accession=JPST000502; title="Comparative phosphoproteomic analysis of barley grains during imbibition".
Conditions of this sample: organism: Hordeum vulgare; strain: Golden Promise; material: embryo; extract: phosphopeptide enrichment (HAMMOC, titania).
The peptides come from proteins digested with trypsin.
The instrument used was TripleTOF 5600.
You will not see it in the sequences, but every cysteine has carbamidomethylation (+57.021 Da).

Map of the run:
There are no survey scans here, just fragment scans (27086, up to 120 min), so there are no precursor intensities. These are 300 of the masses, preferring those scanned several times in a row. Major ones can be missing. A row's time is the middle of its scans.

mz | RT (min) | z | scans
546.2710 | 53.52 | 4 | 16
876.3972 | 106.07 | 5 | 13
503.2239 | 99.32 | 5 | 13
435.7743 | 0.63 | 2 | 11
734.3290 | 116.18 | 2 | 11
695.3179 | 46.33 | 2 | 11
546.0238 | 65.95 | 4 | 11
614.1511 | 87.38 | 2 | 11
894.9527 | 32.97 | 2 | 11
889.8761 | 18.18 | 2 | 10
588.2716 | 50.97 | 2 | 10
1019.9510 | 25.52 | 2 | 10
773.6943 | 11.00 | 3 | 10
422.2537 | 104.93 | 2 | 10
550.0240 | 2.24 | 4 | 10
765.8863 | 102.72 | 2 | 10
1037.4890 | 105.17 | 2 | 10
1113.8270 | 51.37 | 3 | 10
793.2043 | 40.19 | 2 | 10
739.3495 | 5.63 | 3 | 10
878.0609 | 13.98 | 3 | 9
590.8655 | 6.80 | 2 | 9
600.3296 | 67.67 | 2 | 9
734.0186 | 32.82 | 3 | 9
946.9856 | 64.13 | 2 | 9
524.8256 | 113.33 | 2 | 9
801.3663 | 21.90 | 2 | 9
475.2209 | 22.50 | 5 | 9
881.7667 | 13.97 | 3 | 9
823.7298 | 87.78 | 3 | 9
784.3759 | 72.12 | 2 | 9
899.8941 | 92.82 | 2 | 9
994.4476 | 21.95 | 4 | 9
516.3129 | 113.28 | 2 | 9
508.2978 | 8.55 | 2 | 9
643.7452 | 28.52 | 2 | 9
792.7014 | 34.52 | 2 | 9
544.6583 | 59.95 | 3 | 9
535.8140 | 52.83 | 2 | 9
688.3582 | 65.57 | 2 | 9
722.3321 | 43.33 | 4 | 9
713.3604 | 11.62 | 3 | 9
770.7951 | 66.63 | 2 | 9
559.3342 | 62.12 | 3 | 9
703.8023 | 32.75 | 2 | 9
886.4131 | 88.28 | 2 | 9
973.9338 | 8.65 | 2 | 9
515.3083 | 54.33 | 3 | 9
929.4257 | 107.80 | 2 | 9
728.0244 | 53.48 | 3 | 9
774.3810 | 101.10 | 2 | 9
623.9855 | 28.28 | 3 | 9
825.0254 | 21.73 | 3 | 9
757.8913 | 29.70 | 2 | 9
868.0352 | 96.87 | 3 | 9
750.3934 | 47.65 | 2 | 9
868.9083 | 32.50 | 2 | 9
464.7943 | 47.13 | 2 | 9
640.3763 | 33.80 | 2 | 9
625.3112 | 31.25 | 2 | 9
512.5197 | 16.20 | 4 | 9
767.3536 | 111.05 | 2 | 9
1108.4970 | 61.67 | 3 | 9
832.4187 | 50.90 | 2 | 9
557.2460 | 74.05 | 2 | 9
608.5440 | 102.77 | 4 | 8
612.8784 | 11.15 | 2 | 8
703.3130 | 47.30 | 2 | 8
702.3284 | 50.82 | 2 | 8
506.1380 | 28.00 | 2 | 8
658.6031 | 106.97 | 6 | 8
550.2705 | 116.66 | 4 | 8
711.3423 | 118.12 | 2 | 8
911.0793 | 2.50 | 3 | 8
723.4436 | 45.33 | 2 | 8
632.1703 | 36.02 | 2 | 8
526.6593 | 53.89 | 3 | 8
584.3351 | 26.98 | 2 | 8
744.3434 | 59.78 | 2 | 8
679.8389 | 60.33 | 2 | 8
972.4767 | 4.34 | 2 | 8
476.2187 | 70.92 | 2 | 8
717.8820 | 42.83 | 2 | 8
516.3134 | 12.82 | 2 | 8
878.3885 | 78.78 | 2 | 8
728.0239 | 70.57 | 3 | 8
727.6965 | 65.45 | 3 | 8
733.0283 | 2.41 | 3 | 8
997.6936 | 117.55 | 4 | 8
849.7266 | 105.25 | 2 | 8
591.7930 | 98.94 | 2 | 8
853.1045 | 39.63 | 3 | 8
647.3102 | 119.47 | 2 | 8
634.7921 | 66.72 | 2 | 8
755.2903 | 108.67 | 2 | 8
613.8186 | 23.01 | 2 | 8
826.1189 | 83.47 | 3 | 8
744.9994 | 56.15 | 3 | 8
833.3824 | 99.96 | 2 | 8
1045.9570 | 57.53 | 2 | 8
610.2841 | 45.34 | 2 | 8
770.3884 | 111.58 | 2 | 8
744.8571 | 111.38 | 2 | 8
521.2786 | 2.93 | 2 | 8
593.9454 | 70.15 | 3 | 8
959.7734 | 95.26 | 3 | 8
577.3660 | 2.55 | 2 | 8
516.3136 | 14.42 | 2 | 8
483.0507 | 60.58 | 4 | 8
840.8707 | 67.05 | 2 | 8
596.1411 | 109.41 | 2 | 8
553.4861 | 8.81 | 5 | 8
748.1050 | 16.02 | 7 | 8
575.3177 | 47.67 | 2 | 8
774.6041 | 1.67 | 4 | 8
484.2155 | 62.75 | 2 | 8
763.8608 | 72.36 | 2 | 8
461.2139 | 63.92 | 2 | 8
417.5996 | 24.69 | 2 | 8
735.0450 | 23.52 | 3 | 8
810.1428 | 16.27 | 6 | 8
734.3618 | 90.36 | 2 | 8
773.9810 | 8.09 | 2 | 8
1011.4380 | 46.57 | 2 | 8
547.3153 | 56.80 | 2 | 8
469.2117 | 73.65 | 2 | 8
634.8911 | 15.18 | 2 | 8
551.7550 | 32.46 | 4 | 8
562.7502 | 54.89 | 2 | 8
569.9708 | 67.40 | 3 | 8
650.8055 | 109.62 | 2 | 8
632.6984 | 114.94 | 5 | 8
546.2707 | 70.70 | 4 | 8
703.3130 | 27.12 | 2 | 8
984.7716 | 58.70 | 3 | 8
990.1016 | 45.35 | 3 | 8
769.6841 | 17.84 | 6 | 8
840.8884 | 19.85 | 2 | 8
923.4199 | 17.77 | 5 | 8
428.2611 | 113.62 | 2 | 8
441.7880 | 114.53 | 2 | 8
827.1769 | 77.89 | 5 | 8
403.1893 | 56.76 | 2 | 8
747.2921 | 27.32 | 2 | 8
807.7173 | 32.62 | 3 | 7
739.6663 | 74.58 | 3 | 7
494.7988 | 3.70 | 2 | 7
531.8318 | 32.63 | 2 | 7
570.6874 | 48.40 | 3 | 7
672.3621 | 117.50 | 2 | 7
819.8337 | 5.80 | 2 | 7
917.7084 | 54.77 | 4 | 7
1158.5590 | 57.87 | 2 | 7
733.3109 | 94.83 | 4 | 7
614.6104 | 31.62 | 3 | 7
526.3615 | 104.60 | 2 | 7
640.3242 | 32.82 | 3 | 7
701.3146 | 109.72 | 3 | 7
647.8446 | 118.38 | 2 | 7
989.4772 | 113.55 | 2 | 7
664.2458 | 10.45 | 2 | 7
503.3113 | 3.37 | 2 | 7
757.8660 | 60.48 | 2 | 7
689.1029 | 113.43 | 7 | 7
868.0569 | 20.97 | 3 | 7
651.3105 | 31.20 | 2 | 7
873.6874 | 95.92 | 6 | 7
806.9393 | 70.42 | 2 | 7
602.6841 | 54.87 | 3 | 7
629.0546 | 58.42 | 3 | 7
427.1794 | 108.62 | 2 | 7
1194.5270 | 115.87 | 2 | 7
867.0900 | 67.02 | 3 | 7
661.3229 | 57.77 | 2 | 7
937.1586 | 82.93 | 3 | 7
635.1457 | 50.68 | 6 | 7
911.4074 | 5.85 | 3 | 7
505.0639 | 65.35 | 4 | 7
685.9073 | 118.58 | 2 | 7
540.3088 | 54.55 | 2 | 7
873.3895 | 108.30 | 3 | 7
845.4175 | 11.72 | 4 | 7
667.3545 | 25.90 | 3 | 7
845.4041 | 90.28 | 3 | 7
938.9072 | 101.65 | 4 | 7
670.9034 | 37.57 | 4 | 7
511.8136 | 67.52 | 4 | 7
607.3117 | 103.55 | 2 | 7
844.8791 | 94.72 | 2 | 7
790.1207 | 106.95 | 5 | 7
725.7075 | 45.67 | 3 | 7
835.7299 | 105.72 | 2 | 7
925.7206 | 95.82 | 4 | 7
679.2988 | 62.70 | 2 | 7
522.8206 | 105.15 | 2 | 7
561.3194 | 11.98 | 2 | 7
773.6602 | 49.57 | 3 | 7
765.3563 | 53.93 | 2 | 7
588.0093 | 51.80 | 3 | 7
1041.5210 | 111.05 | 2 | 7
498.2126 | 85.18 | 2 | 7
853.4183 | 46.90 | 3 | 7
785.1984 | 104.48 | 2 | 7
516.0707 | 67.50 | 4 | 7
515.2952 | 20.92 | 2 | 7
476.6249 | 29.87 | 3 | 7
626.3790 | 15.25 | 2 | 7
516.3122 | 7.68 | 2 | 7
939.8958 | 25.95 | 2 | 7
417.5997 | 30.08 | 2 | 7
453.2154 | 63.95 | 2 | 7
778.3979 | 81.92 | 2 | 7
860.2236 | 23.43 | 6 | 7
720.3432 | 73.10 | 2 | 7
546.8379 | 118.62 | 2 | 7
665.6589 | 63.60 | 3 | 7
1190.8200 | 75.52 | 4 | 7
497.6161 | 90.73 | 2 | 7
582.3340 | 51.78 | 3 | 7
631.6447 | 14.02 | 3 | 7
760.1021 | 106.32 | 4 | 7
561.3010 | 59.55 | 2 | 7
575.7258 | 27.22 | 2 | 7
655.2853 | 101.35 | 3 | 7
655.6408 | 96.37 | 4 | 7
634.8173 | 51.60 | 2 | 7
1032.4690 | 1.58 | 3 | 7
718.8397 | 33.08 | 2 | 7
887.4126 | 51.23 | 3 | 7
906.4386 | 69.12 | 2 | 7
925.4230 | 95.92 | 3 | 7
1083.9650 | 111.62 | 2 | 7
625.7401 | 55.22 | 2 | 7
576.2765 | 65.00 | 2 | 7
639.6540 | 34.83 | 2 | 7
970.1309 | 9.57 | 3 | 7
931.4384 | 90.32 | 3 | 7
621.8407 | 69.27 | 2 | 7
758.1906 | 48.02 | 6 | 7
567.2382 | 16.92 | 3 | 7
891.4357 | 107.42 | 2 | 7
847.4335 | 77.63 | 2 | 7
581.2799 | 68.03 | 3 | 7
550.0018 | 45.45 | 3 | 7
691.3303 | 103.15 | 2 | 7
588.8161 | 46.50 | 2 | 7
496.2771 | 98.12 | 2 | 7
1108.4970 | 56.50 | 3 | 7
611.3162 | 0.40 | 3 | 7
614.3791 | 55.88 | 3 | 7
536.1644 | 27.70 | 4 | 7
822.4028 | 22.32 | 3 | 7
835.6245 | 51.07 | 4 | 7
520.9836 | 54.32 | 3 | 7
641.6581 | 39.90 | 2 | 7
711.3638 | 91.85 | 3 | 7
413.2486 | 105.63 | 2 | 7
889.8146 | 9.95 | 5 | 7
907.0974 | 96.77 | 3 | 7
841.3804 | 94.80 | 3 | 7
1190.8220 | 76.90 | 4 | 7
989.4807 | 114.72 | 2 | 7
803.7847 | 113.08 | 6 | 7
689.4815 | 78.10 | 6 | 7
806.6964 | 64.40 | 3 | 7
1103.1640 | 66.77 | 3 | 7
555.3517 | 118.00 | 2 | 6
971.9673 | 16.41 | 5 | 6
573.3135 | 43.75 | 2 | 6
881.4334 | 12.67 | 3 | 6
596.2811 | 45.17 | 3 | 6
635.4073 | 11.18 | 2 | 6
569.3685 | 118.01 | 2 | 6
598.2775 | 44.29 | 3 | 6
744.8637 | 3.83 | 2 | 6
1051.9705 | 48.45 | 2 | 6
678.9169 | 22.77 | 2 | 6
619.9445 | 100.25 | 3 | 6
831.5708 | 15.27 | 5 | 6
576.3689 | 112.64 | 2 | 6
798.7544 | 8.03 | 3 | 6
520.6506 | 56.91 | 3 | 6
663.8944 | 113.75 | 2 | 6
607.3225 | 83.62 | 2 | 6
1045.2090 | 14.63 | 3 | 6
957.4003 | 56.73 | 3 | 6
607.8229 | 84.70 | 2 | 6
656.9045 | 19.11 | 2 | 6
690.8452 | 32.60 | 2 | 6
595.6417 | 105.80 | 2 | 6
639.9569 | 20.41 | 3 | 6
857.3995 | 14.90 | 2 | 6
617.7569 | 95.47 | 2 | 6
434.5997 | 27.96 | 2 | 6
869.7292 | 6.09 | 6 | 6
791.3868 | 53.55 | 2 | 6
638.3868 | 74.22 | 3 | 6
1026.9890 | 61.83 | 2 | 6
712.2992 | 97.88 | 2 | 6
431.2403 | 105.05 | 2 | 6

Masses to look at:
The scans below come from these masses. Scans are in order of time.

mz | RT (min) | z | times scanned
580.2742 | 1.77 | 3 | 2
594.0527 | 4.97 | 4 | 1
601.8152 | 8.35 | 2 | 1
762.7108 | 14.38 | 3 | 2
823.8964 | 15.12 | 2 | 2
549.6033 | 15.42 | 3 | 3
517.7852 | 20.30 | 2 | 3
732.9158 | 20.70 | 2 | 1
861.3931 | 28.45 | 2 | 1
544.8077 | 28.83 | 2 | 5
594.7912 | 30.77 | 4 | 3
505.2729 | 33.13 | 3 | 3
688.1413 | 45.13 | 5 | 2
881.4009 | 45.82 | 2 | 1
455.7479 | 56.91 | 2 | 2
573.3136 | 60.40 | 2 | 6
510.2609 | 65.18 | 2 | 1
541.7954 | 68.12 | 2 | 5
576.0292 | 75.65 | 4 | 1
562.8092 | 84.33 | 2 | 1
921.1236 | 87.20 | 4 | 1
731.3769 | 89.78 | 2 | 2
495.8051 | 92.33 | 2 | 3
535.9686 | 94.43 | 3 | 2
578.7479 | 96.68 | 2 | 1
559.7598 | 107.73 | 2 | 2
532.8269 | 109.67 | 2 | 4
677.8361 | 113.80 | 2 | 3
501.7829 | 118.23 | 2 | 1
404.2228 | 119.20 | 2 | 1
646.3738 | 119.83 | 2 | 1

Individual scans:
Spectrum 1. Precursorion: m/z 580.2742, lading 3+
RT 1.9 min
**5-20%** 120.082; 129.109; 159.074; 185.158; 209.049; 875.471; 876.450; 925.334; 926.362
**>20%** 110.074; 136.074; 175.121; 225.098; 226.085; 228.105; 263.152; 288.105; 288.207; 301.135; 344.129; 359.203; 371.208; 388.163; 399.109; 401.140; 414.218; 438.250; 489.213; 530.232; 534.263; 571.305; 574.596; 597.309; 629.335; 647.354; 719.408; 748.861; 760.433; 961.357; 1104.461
Best match: QNYTGQGDDLIYHSK
Confidence: probable, 90%
Other contenders: none in contention
Interpreted peaks: y3 at 371.208 | y4 at 534.263 | y5 at 647.354 | y6 at 760.433 | y7 at 875.471 | y13 2+ at 748.861 | y5-H2O at 629.335 | b2-H2O at 225.098 | b2-NH3 at 226.085 | b3-H2O at 388.163 | b4-H2O at 489.213 | b9-H2O at 961.357 | precursor-NH3 3+ at 574.596 | internal-IYH at 414.218 | imm(H) at 110.074 | imm(Y) at 136.074

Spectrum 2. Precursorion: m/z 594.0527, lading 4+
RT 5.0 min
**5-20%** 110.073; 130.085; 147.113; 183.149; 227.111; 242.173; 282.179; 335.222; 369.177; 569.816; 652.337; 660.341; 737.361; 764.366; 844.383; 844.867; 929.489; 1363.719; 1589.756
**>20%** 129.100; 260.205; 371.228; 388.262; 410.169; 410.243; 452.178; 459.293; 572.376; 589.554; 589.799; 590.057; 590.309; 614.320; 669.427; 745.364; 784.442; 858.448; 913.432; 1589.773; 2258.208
Best match: QDSRPKPVRDT(+79.97)TQDPLAQIK
Confidence: possible, 40%
Other contenders: QDSRPKPVRDTT(+79.97)QDPLAQIK, unlikely, 35%; QDS(+79.97)RPKPVRDTTQDPLAQIK, unlikely, 15%
The site of the modification is ambiguous.
Interpreted peaks under the best match: y1 at 147.113 | y3 at 388.262 | y4 at 459.293 | y5 at 572.376 | y6 at 669.427 | y6 2+ at 335.222 | y7 at 784.442 | b10 2+ at 590.309 | b13 at 1589.756 | y1-NH3 at 130.085 | y3-NH3 at 371.228 | b12-H3PO4 at 1363.719 | b14-NH3 2+ at 844.383 | precursor-H2O 4+ at 589.554 | precursor-NH3 4+ at 589.799 | internal-PLA at 282.179 | internal-PLAQ at 410.243

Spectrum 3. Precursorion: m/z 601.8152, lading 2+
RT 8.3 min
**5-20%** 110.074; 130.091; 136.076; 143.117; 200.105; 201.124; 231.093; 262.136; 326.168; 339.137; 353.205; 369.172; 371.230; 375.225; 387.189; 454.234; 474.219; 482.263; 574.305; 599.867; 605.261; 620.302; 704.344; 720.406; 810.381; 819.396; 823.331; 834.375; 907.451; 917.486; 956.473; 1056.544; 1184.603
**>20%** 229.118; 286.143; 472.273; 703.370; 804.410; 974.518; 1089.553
Best match: LDGLTEAQIDK
Confidence: confident, 99%
Other contenders: none in contention
Interpreted peaks: y2 at 262.136 | y3 at 375.225 | y6 at 703.370 | y7 at 804.410 | y8 at 917.486 | y9 at 974.518 | y10 at 1089.553 | b2 at 229.118 | b3 at 286.143 | b5-H2O at 482.263 | a2 at 201.124 | internal-AQ at 200.105 | internal-DGLT at 387.189

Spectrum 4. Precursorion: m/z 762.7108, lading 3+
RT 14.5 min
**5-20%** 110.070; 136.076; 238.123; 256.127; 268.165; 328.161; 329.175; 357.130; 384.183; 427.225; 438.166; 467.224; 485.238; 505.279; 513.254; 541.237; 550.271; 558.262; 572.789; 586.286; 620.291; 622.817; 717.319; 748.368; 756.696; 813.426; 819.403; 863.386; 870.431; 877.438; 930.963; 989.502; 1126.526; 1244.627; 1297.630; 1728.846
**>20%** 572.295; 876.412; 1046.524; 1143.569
Best match: AQQVMPSAGTATPGIGAQDGATTR
Confidence: confident, 99%
Other contenders: none in contention
Interpreted peaks: y5 at 505.279 | y6 at 620.291 | y7 at 748.368 | y8 at 819.403 | y9 at 876.412 | y10 at 989.502 | y11 at 1046.524 | y12 at 1143.569 | y12 2+ at 572.295 | y13 at 1244.627 | y13 2+ at 622.817 | y19 at 1728.846 | b3 at 328.161 | b4 at 427.225 | b5 at 558.262 | b9 at 870.431 | b14 at 1297.630 | b5-NH3 at 541.237 | b12-NH3 at 1126.526 | precursor-H2O 3+ at 756.696 | internal-PGI at 268.165 | internal-PSAGTA at 485.238

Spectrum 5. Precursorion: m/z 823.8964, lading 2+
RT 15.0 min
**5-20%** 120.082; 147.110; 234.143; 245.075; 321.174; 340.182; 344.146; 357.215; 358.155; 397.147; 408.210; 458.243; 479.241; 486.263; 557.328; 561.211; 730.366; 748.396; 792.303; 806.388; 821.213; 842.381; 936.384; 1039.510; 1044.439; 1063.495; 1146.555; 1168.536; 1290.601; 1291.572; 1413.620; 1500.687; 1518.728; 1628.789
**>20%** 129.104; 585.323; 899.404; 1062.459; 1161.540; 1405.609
Best match: KLDEVYGSFEASSSK
Confidence: confident, 99%
Other contenders: none in contention
Interpreted peaks: y1 at 147.110 | y2 at 234.143 | y3 at 321.174 | y4 at 408.210 | y5 at 479.241 | y8 at 842.381 | y9 at 899.404 | y10 at 1062.459 | y11 at 1161.540 | y12 at 1290.601 | y13 at 1405.609 | b3 at 357.215 | b4 at 486.263 | b5 at 585.323 | b6 at 748.396 | b9 at 1039.510 | b10 at 1168.536 | b14 at 1500.687 | y1-H2O at 129.104 | b3-NH3 at 340.182 | b6-H2O at 730.366 | a5 at 557.328 | internal-DE at 245.075 | internal-DEV at 344.146 | imm(F) at 120.082

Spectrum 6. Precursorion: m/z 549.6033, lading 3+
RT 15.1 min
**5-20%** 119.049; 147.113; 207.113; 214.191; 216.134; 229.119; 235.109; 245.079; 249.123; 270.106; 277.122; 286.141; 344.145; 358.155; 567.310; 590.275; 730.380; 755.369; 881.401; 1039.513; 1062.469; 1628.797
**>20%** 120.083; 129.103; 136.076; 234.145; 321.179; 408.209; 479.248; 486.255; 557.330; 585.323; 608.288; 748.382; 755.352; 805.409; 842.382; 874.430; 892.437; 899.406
The same neutral mass as scan 5, at another charge and at about the same time. Recurring here: that scan's y1, y2, y3, y4, y5, y8, y9 and y10.
Best match: KLDEVYGSFEASSSK
Confidence: confident, 99%
Other contenders: none in contention
Interpreted peaks: y1 at 147.113 | y2 at 234.145 | y3 at 321.179 | y4 at 408.209 | y5 at 479.248 | y6 at 608.288 | y7 at 755.352 | y8 at 842.382 | y9 at 899.406 | y10 at 1062.469 | b4 at 486.255 | b5 at 585.323 | b6 at 748.382 | b7 at 805.409 | b8 at 892.437 | b9 at 1039.513 | y1-H2O at 129.103 | y2-H2O at 216.134 | y6-H2O at 590.275 | y9-H2O at 881.401 | b5-H2O at 567.310 | b6-H2O at 730.380 | b8-H2O at 874.430 | a2 at 214.191 | a5 at 557.330 | internal-SF-CO at 207.113 | internal-LD at 229.119 | internal-SF at 235.109 | internal-DEV at 344.145 | imm(F) at 120.083 | imm(Y) at 136.076

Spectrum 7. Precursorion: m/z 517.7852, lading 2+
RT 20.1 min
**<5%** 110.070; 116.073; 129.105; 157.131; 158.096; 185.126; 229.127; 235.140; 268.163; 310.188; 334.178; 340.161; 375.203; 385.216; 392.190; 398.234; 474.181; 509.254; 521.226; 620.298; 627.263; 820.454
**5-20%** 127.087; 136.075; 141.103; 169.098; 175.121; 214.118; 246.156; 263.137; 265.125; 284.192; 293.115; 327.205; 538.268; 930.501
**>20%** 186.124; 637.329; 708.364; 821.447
Best match: NVLAVYEAR
Confidence: confident, 99%
Other contenders: none in contention
Interpreted peaks: y1 at 175.121 | y2 at 246.156 | y3 at 375.203 | y4 at 538.268 | y5 at 637.329 | y6 at 708.364 | y7 at 821.447 | b2 at 214.118 | b3 at 327.205 | b4 at 398.234 | y2-NH3 at 229.127 | y4-NH3 at 521.226 | y5-NH3 at 620.298 | a2 at 186.124 | internal-LA at 185.126 | internal-VY at 263.137 | internal-YE at 293.115 | internal-AVY at 334.178 | imm(Y) at 136.075

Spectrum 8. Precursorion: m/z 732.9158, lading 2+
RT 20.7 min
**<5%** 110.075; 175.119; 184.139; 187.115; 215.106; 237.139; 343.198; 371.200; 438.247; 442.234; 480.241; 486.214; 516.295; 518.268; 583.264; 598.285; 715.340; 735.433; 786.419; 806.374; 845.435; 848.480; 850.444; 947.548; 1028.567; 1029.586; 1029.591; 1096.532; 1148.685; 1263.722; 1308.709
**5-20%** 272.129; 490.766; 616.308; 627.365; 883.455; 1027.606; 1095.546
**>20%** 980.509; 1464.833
Best match: (+42.01)-AAPRPTVLVTGAGGR
Confidence: possible, 60%
Other contenders: none in contention
Interpreted peaks: y1 at 175.119 | y6 at 518.268 | y11 at 1027.606 | b4 at 438.247 | y13-NH3 at 1263.722 | b10-NH3 2+ at 516.295 | precursor at 1464.833

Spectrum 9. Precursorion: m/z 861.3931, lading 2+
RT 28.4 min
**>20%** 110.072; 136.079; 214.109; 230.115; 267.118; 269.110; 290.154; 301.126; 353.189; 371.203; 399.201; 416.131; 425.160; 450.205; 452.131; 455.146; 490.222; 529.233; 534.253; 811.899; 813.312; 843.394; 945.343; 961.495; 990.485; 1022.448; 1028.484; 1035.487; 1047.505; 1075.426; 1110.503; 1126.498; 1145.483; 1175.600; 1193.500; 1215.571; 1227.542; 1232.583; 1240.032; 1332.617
Best match: (-17.03)-QNYTGQGDDLIYHSK
Confidence: probable, 90%
Other contenders: none in contention
Interpreted peaks: y3 at 371.203 | y8 at 990.485 | y9 at 1047.505 | y11 at 1232.583 | b10 at 1075.426 | y3-H2O at 353.189 | imm(H) at 110.072

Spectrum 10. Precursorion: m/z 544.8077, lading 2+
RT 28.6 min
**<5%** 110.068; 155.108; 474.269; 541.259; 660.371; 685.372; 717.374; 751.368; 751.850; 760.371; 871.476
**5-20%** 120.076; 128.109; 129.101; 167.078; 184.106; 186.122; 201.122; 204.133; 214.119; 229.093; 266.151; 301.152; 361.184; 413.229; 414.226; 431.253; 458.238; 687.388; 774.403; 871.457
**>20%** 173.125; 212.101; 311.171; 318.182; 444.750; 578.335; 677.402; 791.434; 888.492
Best match: TVPNVFINGK
Confidence: confident, 99%
Other contenders: none in contention
Interpreted peaks: y2 at 204.133 | y3 at 318.182 | y4 at 431.253 | y5 at 578.335 | y6 at 677.402 | y7 at 791.434 | y8 at 888.492 | y8 2+ at 444.750 | b2 at 201.122 | y1-H2O at 129.101 | y2-H2O at 186.122 | y3-NH3 at 301.152 | y6-NH3 at 660.371 | y7-NH3 at 774.403 | y8-NH3 at 871.476 | a2 at 173.125 | internal-PN-CO at 184.106 | internal-PN at 212.101 | internal-NV at 214.119 | internal-VPN at 311.171 | internal-NVF at 361.184 | internal-PNVF at 458.238 | internal-NVFI at 474.269

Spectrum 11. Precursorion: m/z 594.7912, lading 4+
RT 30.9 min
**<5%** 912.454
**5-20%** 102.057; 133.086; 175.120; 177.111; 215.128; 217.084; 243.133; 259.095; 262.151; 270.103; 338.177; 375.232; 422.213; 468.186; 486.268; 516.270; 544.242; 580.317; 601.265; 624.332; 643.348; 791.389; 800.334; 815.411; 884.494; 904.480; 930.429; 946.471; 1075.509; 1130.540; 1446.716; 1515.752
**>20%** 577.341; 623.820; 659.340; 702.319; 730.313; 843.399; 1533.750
Best match: NSRGEGEISEASEEQIRELSR
Confidence: confident, 99%
Other contenders: none in contention
Interpreted peaks: y1 at 175.120 | y2 at 262.151 | y3 at 375.232 | y9 2+ at 580.317 | y10 2+ at 623.820 | y11 2+ at 659.340 | y12 at 1446.716 | y13 at 1533.750 | b5 at 544.242 | b6 at 601.265 | b7 at 730.313 | b8 at 843.399 | b9 at 930.429 | y4-H2O at 486.268 | y5-NH3 at 643.348 | y7-NH3 at 884.494 | y13-H2O at 1515.752 | y14-NH3 2+ at 815.411 | a7 at 702.319 | internal-SE at 217.084 | internal-EI at 243.133 | internal-EE at 259.095 | imm(E) at 102.057

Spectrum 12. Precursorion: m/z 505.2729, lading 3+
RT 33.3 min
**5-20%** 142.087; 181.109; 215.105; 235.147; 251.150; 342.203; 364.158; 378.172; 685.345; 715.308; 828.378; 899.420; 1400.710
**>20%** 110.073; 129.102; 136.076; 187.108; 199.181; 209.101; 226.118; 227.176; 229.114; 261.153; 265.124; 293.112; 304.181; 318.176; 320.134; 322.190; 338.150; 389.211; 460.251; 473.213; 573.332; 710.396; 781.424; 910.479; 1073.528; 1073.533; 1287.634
Best match: LLDVYEAHLAAGNK
Confidence: confident, 99%
Other contenders: none in contention
Interpreted peaks: y2 at 261.153 | y3 at 318.176 | y4 at 389.211 | y5 at 460.251 | y6 at 573.332 | y7 at 710.396 | y8 at 781.424 | y9 at 910.479 | y10 at 1073.533 | y12 at 1287.634 | y13 at 1400.710 | b2 at 227.176 | b3 at 342.203 | y1-H2O at 129.102 | a2 at 199.181 | internal-AH-CO at 181.109 | internal-AH at 209.101 | internal-HL at 251.150 | internal-YE at 293.112 | imm(H) at 110.073 | imm(Y) at 136.076

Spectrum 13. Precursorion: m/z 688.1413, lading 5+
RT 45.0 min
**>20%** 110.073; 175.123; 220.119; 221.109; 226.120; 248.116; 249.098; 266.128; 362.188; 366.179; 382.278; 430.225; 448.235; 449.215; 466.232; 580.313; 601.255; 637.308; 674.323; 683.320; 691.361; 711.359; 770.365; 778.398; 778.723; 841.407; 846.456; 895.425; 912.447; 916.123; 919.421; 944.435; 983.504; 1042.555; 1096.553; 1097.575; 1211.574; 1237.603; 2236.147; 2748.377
Best match: QHLSPQGGGGGQPPVPRS(+79.97)PTPLDLAAASAYHHR
Confidence: possible, 60%
Other contenders: QHLSPQGGGGGQPPVPRSPT(+79.97)PLDLAAASAYHHR, unlikely, 30%
The site of the modification is ambiguous.
Interpreted peaks under the best match: y6 at 770.365 | y7 at 841.407 | y8 at 912.447 | y10 at 1096.553 | y11 at 1211.574 | y13 2+ at 711.359 | y20 at 2236.147 | y21 3+ at 778.398 | y27 3+ at 916.123 | b2 at 266.128 | b4 at 466.232 | b6 at 691.361 | b10 at 919.421 | y8-NH3 at 895.425 | b2-H2O at 248.116 | b2-NH3 at 249.098 | b3-NH3 at 362.188 | b4-H2O at 448.235 | b4-NH3 at 449.215 | b6-NH3 at 674.323 | b7-NH3 2+ at 366.179 | internal-PQ at 226.120 | imm(H) at 110.073

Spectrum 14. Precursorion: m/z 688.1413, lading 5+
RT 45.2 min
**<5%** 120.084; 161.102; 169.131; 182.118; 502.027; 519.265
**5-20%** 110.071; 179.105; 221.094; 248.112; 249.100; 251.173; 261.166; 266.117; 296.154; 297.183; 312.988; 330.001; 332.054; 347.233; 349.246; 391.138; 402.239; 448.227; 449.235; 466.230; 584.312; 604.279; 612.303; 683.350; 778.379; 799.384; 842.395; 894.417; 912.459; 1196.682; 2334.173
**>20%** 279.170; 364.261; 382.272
Best match: QHLS(+79.97)PQGGGGGQPPVPRSPTPLDLAAASAYHHR
Confidence: possible, 40%
Other contenders: QHLSPQGGGGGQPPVPRS(+79.97)PTPLDLAAASAYHHR, unlikely, 10%
The site of the modification is ambiguous.
Interpreted peaks under the best match: y3 at 449.235 | y4 at 612.303 | y5 at 683.350 | y8 at 912.459 | y8-H2O at 894.417 | b2-H2O at 248.112 | b2-NH3 at 249.100 | b4-H3PO4 at 448.227 | imm(H) at 110.071

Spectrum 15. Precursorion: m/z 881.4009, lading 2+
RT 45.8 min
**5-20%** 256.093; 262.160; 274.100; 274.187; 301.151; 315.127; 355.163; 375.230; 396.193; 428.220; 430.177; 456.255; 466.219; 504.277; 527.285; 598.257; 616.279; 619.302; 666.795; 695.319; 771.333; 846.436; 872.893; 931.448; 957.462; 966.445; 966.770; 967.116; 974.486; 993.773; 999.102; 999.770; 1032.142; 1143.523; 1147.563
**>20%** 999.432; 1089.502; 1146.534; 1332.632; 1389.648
Best match: DGTVGWGDQNIDETVR
Confidence: probable, 90%
Other contenders: none in contention
Interpreted peaks: y2 at 274.187 | y3 at 375.230 | y4 at 504.277 | y5 at 619.302 | y7 at 846.436 | y8 at 974.486 | y9 at 1089.502 | y10 at 1146.534 | y11 at 1332.632 | y12 at 1389.648 | y12 2+ at 695.319 | b3 at 274.100 | b6 at 616.279 | b11 at 1143.523 | y8-NH3 at 957.462 | b3-H2O at 256.093 | b4-H2O at 355.163 | b6-H2O at 598.257 | precursor-NH3 2+ at 872.893

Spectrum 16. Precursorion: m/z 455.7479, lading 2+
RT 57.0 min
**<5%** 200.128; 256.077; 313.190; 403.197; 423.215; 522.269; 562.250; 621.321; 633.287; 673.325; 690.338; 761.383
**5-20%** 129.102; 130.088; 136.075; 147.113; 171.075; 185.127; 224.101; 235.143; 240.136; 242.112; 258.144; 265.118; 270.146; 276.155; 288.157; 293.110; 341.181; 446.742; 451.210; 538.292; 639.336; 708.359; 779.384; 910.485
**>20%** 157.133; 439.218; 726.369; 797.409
Best match: LASTVYEK
Confidence: confident, 99%
Other contenders: none in contention
Interpreted peaks: y1 at 147.113 | y2 at 276.155 | y3 at 439.218 | y4 at 538.292 | y5 at 639.336 | y6 at 726.369 | y7 at 797.409 | b2 at 185.127 | y1-H2O at 129.102 | y1-NH3 at 130.088 | y2-H2O at 258.144 | y5-H2O at 621.321 | y6-H2O at 708.359 | y7-H2O at 779.384 | a2 at 157.133 | precursor-H2O 2+ at 446.742 | precursor at 910.485 | internal-STV-H2O at 270.146 | internal-STV at 288.157 | imm(Y) at 136.075

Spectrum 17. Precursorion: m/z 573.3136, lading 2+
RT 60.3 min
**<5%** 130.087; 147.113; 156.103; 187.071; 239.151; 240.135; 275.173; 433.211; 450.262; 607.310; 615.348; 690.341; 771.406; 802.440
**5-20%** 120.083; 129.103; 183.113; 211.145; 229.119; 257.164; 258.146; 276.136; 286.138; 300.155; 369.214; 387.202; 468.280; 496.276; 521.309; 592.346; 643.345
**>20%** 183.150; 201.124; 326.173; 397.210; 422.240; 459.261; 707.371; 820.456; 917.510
Best match: EVPIDAVFQK
Confidence: confident, 98%
Other contenders: none in contention
Interpreted peaks: y1 at 147.113 | y2 at 275.173 | y3 at 422.240 | y4 at 521.309 | y5 at 592.346 | y6 at 707.371 | y7 at 820.456 | y8 at 917.510 | y8 2+ at 459.261 | b2 at 229.119 | b3 at 326.173 | y1-H2O at 129.103 | y1-NH3 at 130.087 | y2-NH3 at 258.146 | y6-NH3 at 690.341 | y7-H2O at 802.440 | b6-H2O at 607.310 | a2 at 201.124 | internal-PI-CO at 183.150 | internal-DA at 187.071 | internal-PI at 211.145 | internal-FQ at 276.136 | internal-DAV at 286.138 | internal-IDA at 300.155 | internal-PIDA at 397.210 | internal-DAVF at 433.211 | internal-PIDAV at 496.276 | internal-PIDAVF at 643.345 | imm(F) at 120.083

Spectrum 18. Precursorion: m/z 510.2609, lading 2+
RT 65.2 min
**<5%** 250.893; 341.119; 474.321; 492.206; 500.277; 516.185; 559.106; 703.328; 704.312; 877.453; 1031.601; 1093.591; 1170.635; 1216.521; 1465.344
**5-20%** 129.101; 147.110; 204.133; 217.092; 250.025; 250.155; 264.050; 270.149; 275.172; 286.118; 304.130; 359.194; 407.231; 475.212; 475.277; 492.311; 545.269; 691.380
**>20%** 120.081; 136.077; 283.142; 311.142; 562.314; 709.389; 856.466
Best match: YFFSSLAGK
Confidence: probable, 90%
Other contenders: none in contention
Interpreted peaks: y1 at 147.110 | y2 at 204.133 | y3 at 275.172 | y6 at 562.314 | y7 at 709.389 | y8 at 856.466 | b2 at 311.142 | y1-H2O at 129.101 | y7-H2O at 691.380 | a2 at 283.142 | internal-SSLA at 359.194 | imm(F) at 120.081 | imm(Y) at 136.077

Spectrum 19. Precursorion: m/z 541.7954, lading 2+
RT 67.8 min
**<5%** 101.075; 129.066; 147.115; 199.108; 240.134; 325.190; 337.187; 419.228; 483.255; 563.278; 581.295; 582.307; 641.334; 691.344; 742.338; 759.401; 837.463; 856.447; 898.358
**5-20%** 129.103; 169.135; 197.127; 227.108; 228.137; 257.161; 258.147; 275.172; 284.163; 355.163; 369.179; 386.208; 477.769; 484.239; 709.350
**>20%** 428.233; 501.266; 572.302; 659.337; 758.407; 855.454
Best match: GAVPVSAPEQK
Confidence: confident, 99%
Other contenders: none in contention
Interpreted peaks: y1 at 147.115 | y2 at 275.172 | y4 at 501.266 | y5 at 572.302 | y6 at 659.337 | y7 at 758.407 | y8 at 855.454 | y8 2+ at 428.233 | y9 2+ at 477.769 | b2 at 129.066 | b3 at 228.137 | b4 at 325.190 | y1-H2O at 129.103 | y2-H2O at 257.161 | y2-NH3 at 258.147 | y3-H2O at 386.208 | y4-H2O at 483.255 | y4-NH3 at 484.239 | y6-H2O at 641.334 | y8-H2O at 837.463 | y8-H2O 2+ at 419.228 | internal-PVS at 284.163 | internal-PEQ at 355.163 | internal-PVSAPE at 581.295

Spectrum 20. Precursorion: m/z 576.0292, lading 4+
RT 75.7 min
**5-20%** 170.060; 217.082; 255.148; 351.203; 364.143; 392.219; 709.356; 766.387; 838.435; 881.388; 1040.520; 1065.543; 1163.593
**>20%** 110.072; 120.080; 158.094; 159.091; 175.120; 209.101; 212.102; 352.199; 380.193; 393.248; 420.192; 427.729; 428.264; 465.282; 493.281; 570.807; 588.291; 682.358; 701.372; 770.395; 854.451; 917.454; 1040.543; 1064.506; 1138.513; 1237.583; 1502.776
Best match: AHPGGPALSEFVWATGNT(+79.97)PRR
Confidence: likely, 75%
Other contenders: AHPGGPALSEFVWAT(+79.97)GNTPRR, unlikely, 25%
The site of the modification is ambiguous.
Interpreted peaks under the best match: y1 at 175.120 | y3 at 428.264 | y7 at 881.388 | y9 at 1138.513 | y10 at 1237.583 | b2 at 209.101 | b5 at 420.192 | b7 at 588.291 | b8 at 701.372 | b10 at 917.454 | b11 at 1064.506 | b12 at 1163.593 | y1-NH3 at 158.094 | y7-H3PO4 2+ at 392.219 | y8-H3PO4 at 854.451 | y8-H3PO4 2+ at 427.729 | y9-H3PO4 at 1040.543 | y13-H3PO4 at 1502.776 | b9-H2O at 770.395 | internal-PGG at 212.102 | internal-SE at 217.082 | internal-PGGPA at 380.193 | imm(H) at 110.072 | imm(F) at 120.080 | imm(W) at 159.091

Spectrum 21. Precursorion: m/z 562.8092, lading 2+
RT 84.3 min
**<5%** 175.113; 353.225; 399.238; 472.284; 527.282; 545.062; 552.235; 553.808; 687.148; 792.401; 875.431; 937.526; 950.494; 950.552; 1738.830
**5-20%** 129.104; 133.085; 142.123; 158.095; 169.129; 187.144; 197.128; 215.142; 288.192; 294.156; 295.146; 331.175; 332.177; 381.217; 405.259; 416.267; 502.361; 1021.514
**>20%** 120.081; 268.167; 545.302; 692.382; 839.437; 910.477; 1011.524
Best match: LTAFFEQLR
Confidence: confident, 99%
Other contenders: none in contention
Interpreted peaks: y3 at 416.267 | y4 at 545.302 | y5 at 692.382 | y6 at 839.437 | y7 at 910.477 | y8 at 1011.524 | b2 at 215.142 | b8 at 950.494 | y1-NH3 at 158.095 | y3-NH3 at 399.238 | b2-H2O at 197.128 | b3-H2O at 268.167 | a2 at 187.144 | precursor-H2O 2+ at 553.808 | internal-FF at 295.146 | imm(F) at 120.081

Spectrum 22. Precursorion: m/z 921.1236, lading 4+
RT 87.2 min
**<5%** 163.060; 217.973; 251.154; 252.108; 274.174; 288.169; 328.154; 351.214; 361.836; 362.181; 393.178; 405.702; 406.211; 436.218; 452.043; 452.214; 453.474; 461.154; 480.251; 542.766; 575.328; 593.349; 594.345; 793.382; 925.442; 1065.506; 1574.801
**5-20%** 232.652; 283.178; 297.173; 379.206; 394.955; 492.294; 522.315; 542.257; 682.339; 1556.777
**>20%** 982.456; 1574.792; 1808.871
Best match: not identified

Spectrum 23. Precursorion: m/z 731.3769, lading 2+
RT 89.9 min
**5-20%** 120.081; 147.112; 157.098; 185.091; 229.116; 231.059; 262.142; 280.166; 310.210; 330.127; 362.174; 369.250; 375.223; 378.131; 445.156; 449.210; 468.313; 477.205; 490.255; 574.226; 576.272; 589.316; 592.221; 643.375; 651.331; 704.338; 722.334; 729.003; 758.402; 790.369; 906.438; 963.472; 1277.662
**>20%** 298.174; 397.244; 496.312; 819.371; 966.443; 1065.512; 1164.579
Best match: SPIVVFDDVDIDK
Confidence: confident, 99%
Other contenders: none in contention
Interpreted peaks: y1 at 147.112 | y2 at 262.142 | y3 at 375.223 | y4 at 490.255 | y5 at 589.316 | y6 at 704.338 | y7 at 819.371 | y8 at 966.443 | y9 at 1065.512 | y10 at 1164.579 | y11 at 1277.662 | b2 at 185.091 | b3 at 298.174 | b4 at 397.244 | b5 at 496.312 | b6 at 643.375 | b7 at 758.402 | b3-H2O at 280.166 | a2 at 157.098 | a4 at 369.250 | internal-DI at 229.116 | internal-DD at 231.059 | internal-PIV at 310.210 | internal-DDV at 330.127 | internal-FDD at 378.131 | internal-DDVD at 445.156 | imm(F) at 120.081

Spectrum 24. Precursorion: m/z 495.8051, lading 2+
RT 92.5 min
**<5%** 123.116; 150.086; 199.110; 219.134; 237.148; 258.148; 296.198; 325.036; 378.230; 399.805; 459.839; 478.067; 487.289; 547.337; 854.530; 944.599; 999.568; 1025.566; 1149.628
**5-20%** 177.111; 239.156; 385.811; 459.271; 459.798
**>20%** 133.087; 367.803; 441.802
Best match: unidentified

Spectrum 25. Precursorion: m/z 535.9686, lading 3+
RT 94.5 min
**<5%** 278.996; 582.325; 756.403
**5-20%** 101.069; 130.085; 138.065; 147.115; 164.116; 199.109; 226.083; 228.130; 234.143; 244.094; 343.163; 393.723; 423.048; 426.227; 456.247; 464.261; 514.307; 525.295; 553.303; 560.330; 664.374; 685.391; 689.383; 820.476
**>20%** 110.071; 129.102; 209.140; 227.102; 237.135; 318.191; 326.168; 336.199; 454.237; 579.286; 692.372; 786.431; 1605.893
Best match: HVVQDLKPEVQVSK
Confidence: confident, 99%
Other contenders: none in contention
Interpreted peaks: y1 at 147.115 | y2 at 234.143 | y5 at 560.330 | y6 at 689.383 | y7 at 786.431 | y7 2+ at 393.723 | y9 2+ at 514.307 | y12 2+ at 685.391 | b2 at 237.135 | b3 at 336.199 | b4 at 464.261 | b5 at 579.286 | b6 at 692.372 | b7 at 820.476 | y1-H2O at 129.102 | y1-NH3 at 130.085 | b3-H2O at 318.191 | a2 at 209.140 | a6 at 664.374 | precursor at 1605.893 | internal-PE-CO at 199.109 | internal-PE at 227.102 | internal-QD at 244.094 | internal-PEV at 326.168 | internal-VQD at 343.163 | internal-VQDL at 456.247 | imm(H) at 110.071

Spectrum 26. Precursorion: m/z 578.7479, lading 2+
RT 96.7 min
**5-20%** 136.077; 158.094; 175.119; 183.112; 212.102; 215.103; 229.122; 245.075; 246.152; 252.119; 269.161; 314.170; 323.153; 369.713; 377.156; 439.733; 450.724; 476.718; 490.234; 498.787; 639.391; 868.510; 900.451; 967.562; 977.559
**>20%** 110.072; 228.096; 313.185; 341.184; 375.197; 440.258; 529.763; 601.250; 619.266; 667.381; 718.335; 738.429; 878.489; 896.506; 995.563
Best match: TGS(+79.97)LVEDEAR
Confidence: confident, 98%
Other contenders: none in contention
Interpreted peaks: y1 at 175.119 | y2 at 246.152 | y3 at 375.197 | y5 at 619.266 | y6 at 718.335 | y1-NH3 at 158.094 | y5-H2O at 601.250 | y8-H3PO4 at 900.451 | y8-H3PO4 2+ at 450.724 | b3-H3PO4 at 228.096 | b4-H3PO4 at 341.184 | b5-H3PO4 at 440.258 | precursor-H3PO4 2+ at 529.763 | internal-ED at 245.075

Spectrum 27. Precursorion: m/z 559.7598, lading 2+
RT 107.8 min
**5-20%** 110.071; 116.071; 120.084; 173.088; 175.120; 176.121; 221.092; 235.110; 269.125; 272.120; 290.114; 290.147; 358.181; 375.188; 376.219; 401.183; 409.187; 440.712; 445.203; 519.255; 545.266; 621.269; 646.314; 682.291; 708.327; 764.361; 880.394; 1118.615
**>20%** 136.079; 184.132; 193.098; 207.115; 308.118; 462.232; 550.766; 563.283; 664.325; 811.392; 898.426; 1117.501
Best match: GYSFTTSAER
Confidence: confident, 99%
Other contenders: none in contention
Interpreted peaks: y1 at 175.120 | y4 at 462.232 | y5 at 563.283 | y6 at 664.325 | y7 at 811.392 | y8 at 898.426 | b2 at 221.092 | b3 at 308.118 | y4-NH3 at 445.203 | y5-H2O at 545.266 | y6-H2O at 646.314 | y8-H2O 2+ at 440.712 | b3-H2O at 290.114 | a2 at 193.098 | internal-SF-CO at 207.115 | internal-SF at 235.110 | imm(F) at 120.084

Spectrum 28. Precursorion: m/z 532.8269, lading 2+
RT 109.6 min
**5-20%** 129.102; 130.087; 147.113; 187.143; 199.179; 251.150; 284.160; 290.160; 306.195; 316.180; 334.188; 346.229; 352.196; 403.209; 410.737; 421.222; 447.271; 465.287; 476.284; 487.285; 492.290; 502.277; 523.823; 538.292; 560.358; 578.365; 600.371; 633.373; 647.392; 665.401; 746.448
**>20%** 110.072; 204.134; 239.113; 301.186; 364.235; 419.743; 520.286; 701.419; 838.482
Best match: ILHTISVPGK
Confidence: confident, 99%
Other contenders: none in contention
Interpreted peaks: y1 at 147.113 | y2 at 204.134 | y3 at 301.186 | y5 at 487.285 | y6 at 600.371 | y7 at 701.419 | y8 at 838.482 | y8 2+ at 419.743 | y9 2+ at 476.284 | b3 at 364.235 | b4 at 465.287 | b5 at 578.365 | b6 at 665.401 | y1-H2O at 129.102 | y1-NH3 at 130.087 | y3-NH3 at 284.160 | y8-H2O 2+ at 410.737 | b4-H2O at 447.271 | b5-H2O at 560.358 | b6-H2O at 647.392 | b7-H2O at 746.448 | a2 at 199.179 | precursor-H2O 2+ at 523.823 | internal-HT at 239.113 | internal-LH at 251.150 | internal-LHT-H2O at 334.188 | internal-LHT at 352.196 | imm(H) at 110.072

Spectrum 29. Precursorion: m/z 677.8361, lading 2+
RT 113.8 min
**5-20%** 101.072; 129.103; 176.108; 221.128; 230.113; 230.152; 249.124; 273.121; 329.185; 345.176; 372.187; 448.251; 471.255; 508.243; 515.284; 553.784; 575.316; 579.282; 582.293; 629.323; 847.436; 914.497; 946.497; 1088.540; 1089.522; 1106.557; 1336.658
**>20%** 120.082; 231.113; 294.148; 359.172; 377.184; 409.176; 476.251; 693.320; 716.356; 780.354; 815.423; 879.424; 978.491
Best match: KAFESNAVDVM(+15.99)K
Confidence: likely, 80%
Other contenders: KAFESNAVVDM(+15.99)K, unlikely, 5%
These differ by one swap of neighbours.
Interpreted peaks under the best match: y2 at 294.148 | y4 at 508.243 | y8 at 879.424 | b4 at 476.251 | b8 at 847.436 | y1-H2O at 129.103 | y2-CH4SO at 230.152 | y8-CH4SO at 815.423 | internal-SNA at 273.121 | internal-SNAV at 372.187 | imm(F) at 120.082

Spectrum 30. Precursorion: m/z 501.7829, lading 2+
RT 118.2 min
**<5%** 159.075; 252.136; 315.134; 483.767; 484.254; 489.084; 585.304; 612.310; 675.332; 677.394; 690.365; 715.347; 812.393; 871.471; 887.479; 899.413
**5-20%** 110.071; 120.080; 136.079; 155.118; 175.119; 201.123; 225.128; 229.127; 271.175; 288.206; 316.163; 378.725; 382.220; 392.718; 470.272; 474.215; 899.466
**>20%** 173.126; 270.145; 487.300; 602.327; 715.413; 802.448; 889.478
Best match: LSSIDAQLR
Confidence: confident, 99%
Other contenders: none in contention
Interpreted peaks: y1 at 175.119 | y2 at 288.206 | y4 at 487.300 | y5 at 602.327 | y6 at 715.413 | y7 at 802.448 | y8 at 889.478 | b2 at 201.123 | y2-NH3 at 271.175 | y4-NH3 at 470.272 | y5-NH3 at 585.304 | y7-H2O 2+ at 392.718 | y8-H2O at 871.471 | b3-H2O at 270.145 | a2 at 173.126

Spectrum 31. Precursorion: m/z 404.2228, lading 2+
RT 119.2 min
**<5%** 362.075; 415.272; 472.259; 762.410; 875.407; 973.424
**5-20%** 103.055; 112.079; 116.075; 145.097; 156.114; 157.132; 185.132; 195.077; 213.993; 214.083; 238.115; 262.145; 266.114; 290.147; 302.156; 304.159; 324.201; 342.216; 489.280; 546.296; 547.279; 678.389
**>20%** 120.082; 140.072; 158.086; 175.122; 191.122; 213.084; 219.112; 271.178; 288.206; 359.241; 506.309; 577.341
Best match: ETAFALR
Confidence: probable, 90%
Other contenders: ETAFAIR, unlikely, 10%
The sequence fits with Ile and with Leu.
Interpreted peaks under the best match: y1 at 175.122 | y2 at 288.206 | y3 at 359.241 | y4 at 506.309 | y5 at 577.341 | y6 at 678.389 | y2-NH3 at 271.178 | y3-NH3 at 342.216 | y4-NH3 at 489.280 | b2-H2O at 213.084 | internal-AF at 219.112 | imm(F) at 120.082

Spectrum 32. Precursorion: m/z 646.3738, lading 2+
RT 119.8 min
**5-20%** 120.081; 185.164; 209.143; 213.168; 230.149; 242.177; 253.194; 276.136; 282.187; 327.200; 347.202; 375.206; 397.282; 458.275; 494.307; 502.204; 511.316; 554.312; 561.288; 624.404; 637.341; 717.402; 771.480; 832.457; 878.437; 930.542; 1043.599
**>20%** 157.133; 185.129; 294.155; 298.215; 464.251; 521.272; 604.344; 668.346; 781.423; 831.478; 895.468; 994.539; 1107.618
Best match: AILVNIFGGIM(+15.99)K
Confidence: confident, 99%
Other contenders: none in contention
Interpreted peaks: y4 at 464.251 | y5 at 521.272 | y6 at 668.346 | y7 at 781.423 | y8 at 895.468 | y9 at 994.539 | y10 at 1107.618 | y10 2+ at 554.312 | b2 at 185.129 | b3 at 298.215 | b4 at 397.282 | b5 at 511.316 | b6 at 624.404 | b7 at 771.480 | y2-CH4SO at 230.149 | y2-H2O at 276.136 | y6-CH4SO at 604.344 | y8-NH3 at 878.437 | y9-CH4SO at 930.542 | a2 at 157.133 | internal-LVN at 327.200 | imm(F) at 120.081

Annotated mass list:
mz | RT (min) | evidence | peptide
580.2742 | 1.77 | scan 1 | QNYTGQGDDLIYHSK
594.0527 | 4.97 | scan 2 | QDSRPKPVRDT(+79.97)TQDPLAQIK (site uncertain)
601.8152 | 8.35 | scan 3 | LDGLTEAQIDK
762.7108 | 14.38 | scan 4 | AQQVMPSAGTATPGIGAQDGATTR
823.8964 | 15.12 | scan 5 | KLDEVYGSFEASSSK
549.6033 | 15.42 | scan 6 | KLDEVYGSFEASSSK
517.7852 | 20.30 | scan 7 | NVLAVYEAR
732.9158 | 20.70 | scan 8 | (+42.01)-AAPRPTVLVTGAGGR (uncertain)
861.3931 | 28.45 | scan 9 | (-17.03)-QNYTGQGDDLIYHSK
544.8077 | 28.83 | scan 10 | TVPNVFINGK
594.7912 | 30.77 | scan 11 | NSRGEGEISEASEEQIRELSR
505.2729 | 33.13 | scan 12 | LLDVYEAHLAAGNK
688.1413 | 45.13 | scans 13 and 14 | QHLSPQGGGGGQPPVPRS(+79.97)PTPLDLAAASAYHHR (site uncertain)
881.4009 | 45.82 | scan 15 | DGTVGWGDQNIDETVR
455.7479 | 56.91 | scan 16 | LASTVYEK
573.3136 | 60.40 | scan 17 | EVPIDAVFQK
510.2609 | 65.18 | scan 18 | YFFSSLAGK
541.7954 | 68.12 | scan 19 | GAVPVSAPEQK
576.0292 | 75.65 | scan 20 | AHPGGPALSEFVWATGNT(+79.97)PRR (site uncertain)
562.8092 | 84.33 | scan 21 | LTAFFEQLR
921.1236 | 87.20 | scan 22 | unlabelled
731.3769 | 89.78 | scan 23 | SPIVVFDDVDIDK
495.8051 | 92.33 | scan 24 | unlabelled
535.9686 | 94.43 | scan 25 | HVVQDLKPEVQVSK
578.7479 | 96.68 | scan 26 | TGS(+79.97)LVEDEAR
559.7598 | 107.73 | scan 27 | GYSFTTSAER
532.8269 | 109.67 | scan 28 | ILHTISVPGK
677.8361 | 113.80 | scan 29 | KAFESNAVDVM(+15.99)K (uncertain)
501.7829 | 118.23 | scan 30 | LSSIDAQLR
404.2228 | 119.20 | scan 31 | ETAFALR
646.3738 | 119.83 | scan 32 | AILVNIFGGIM(+15.99)K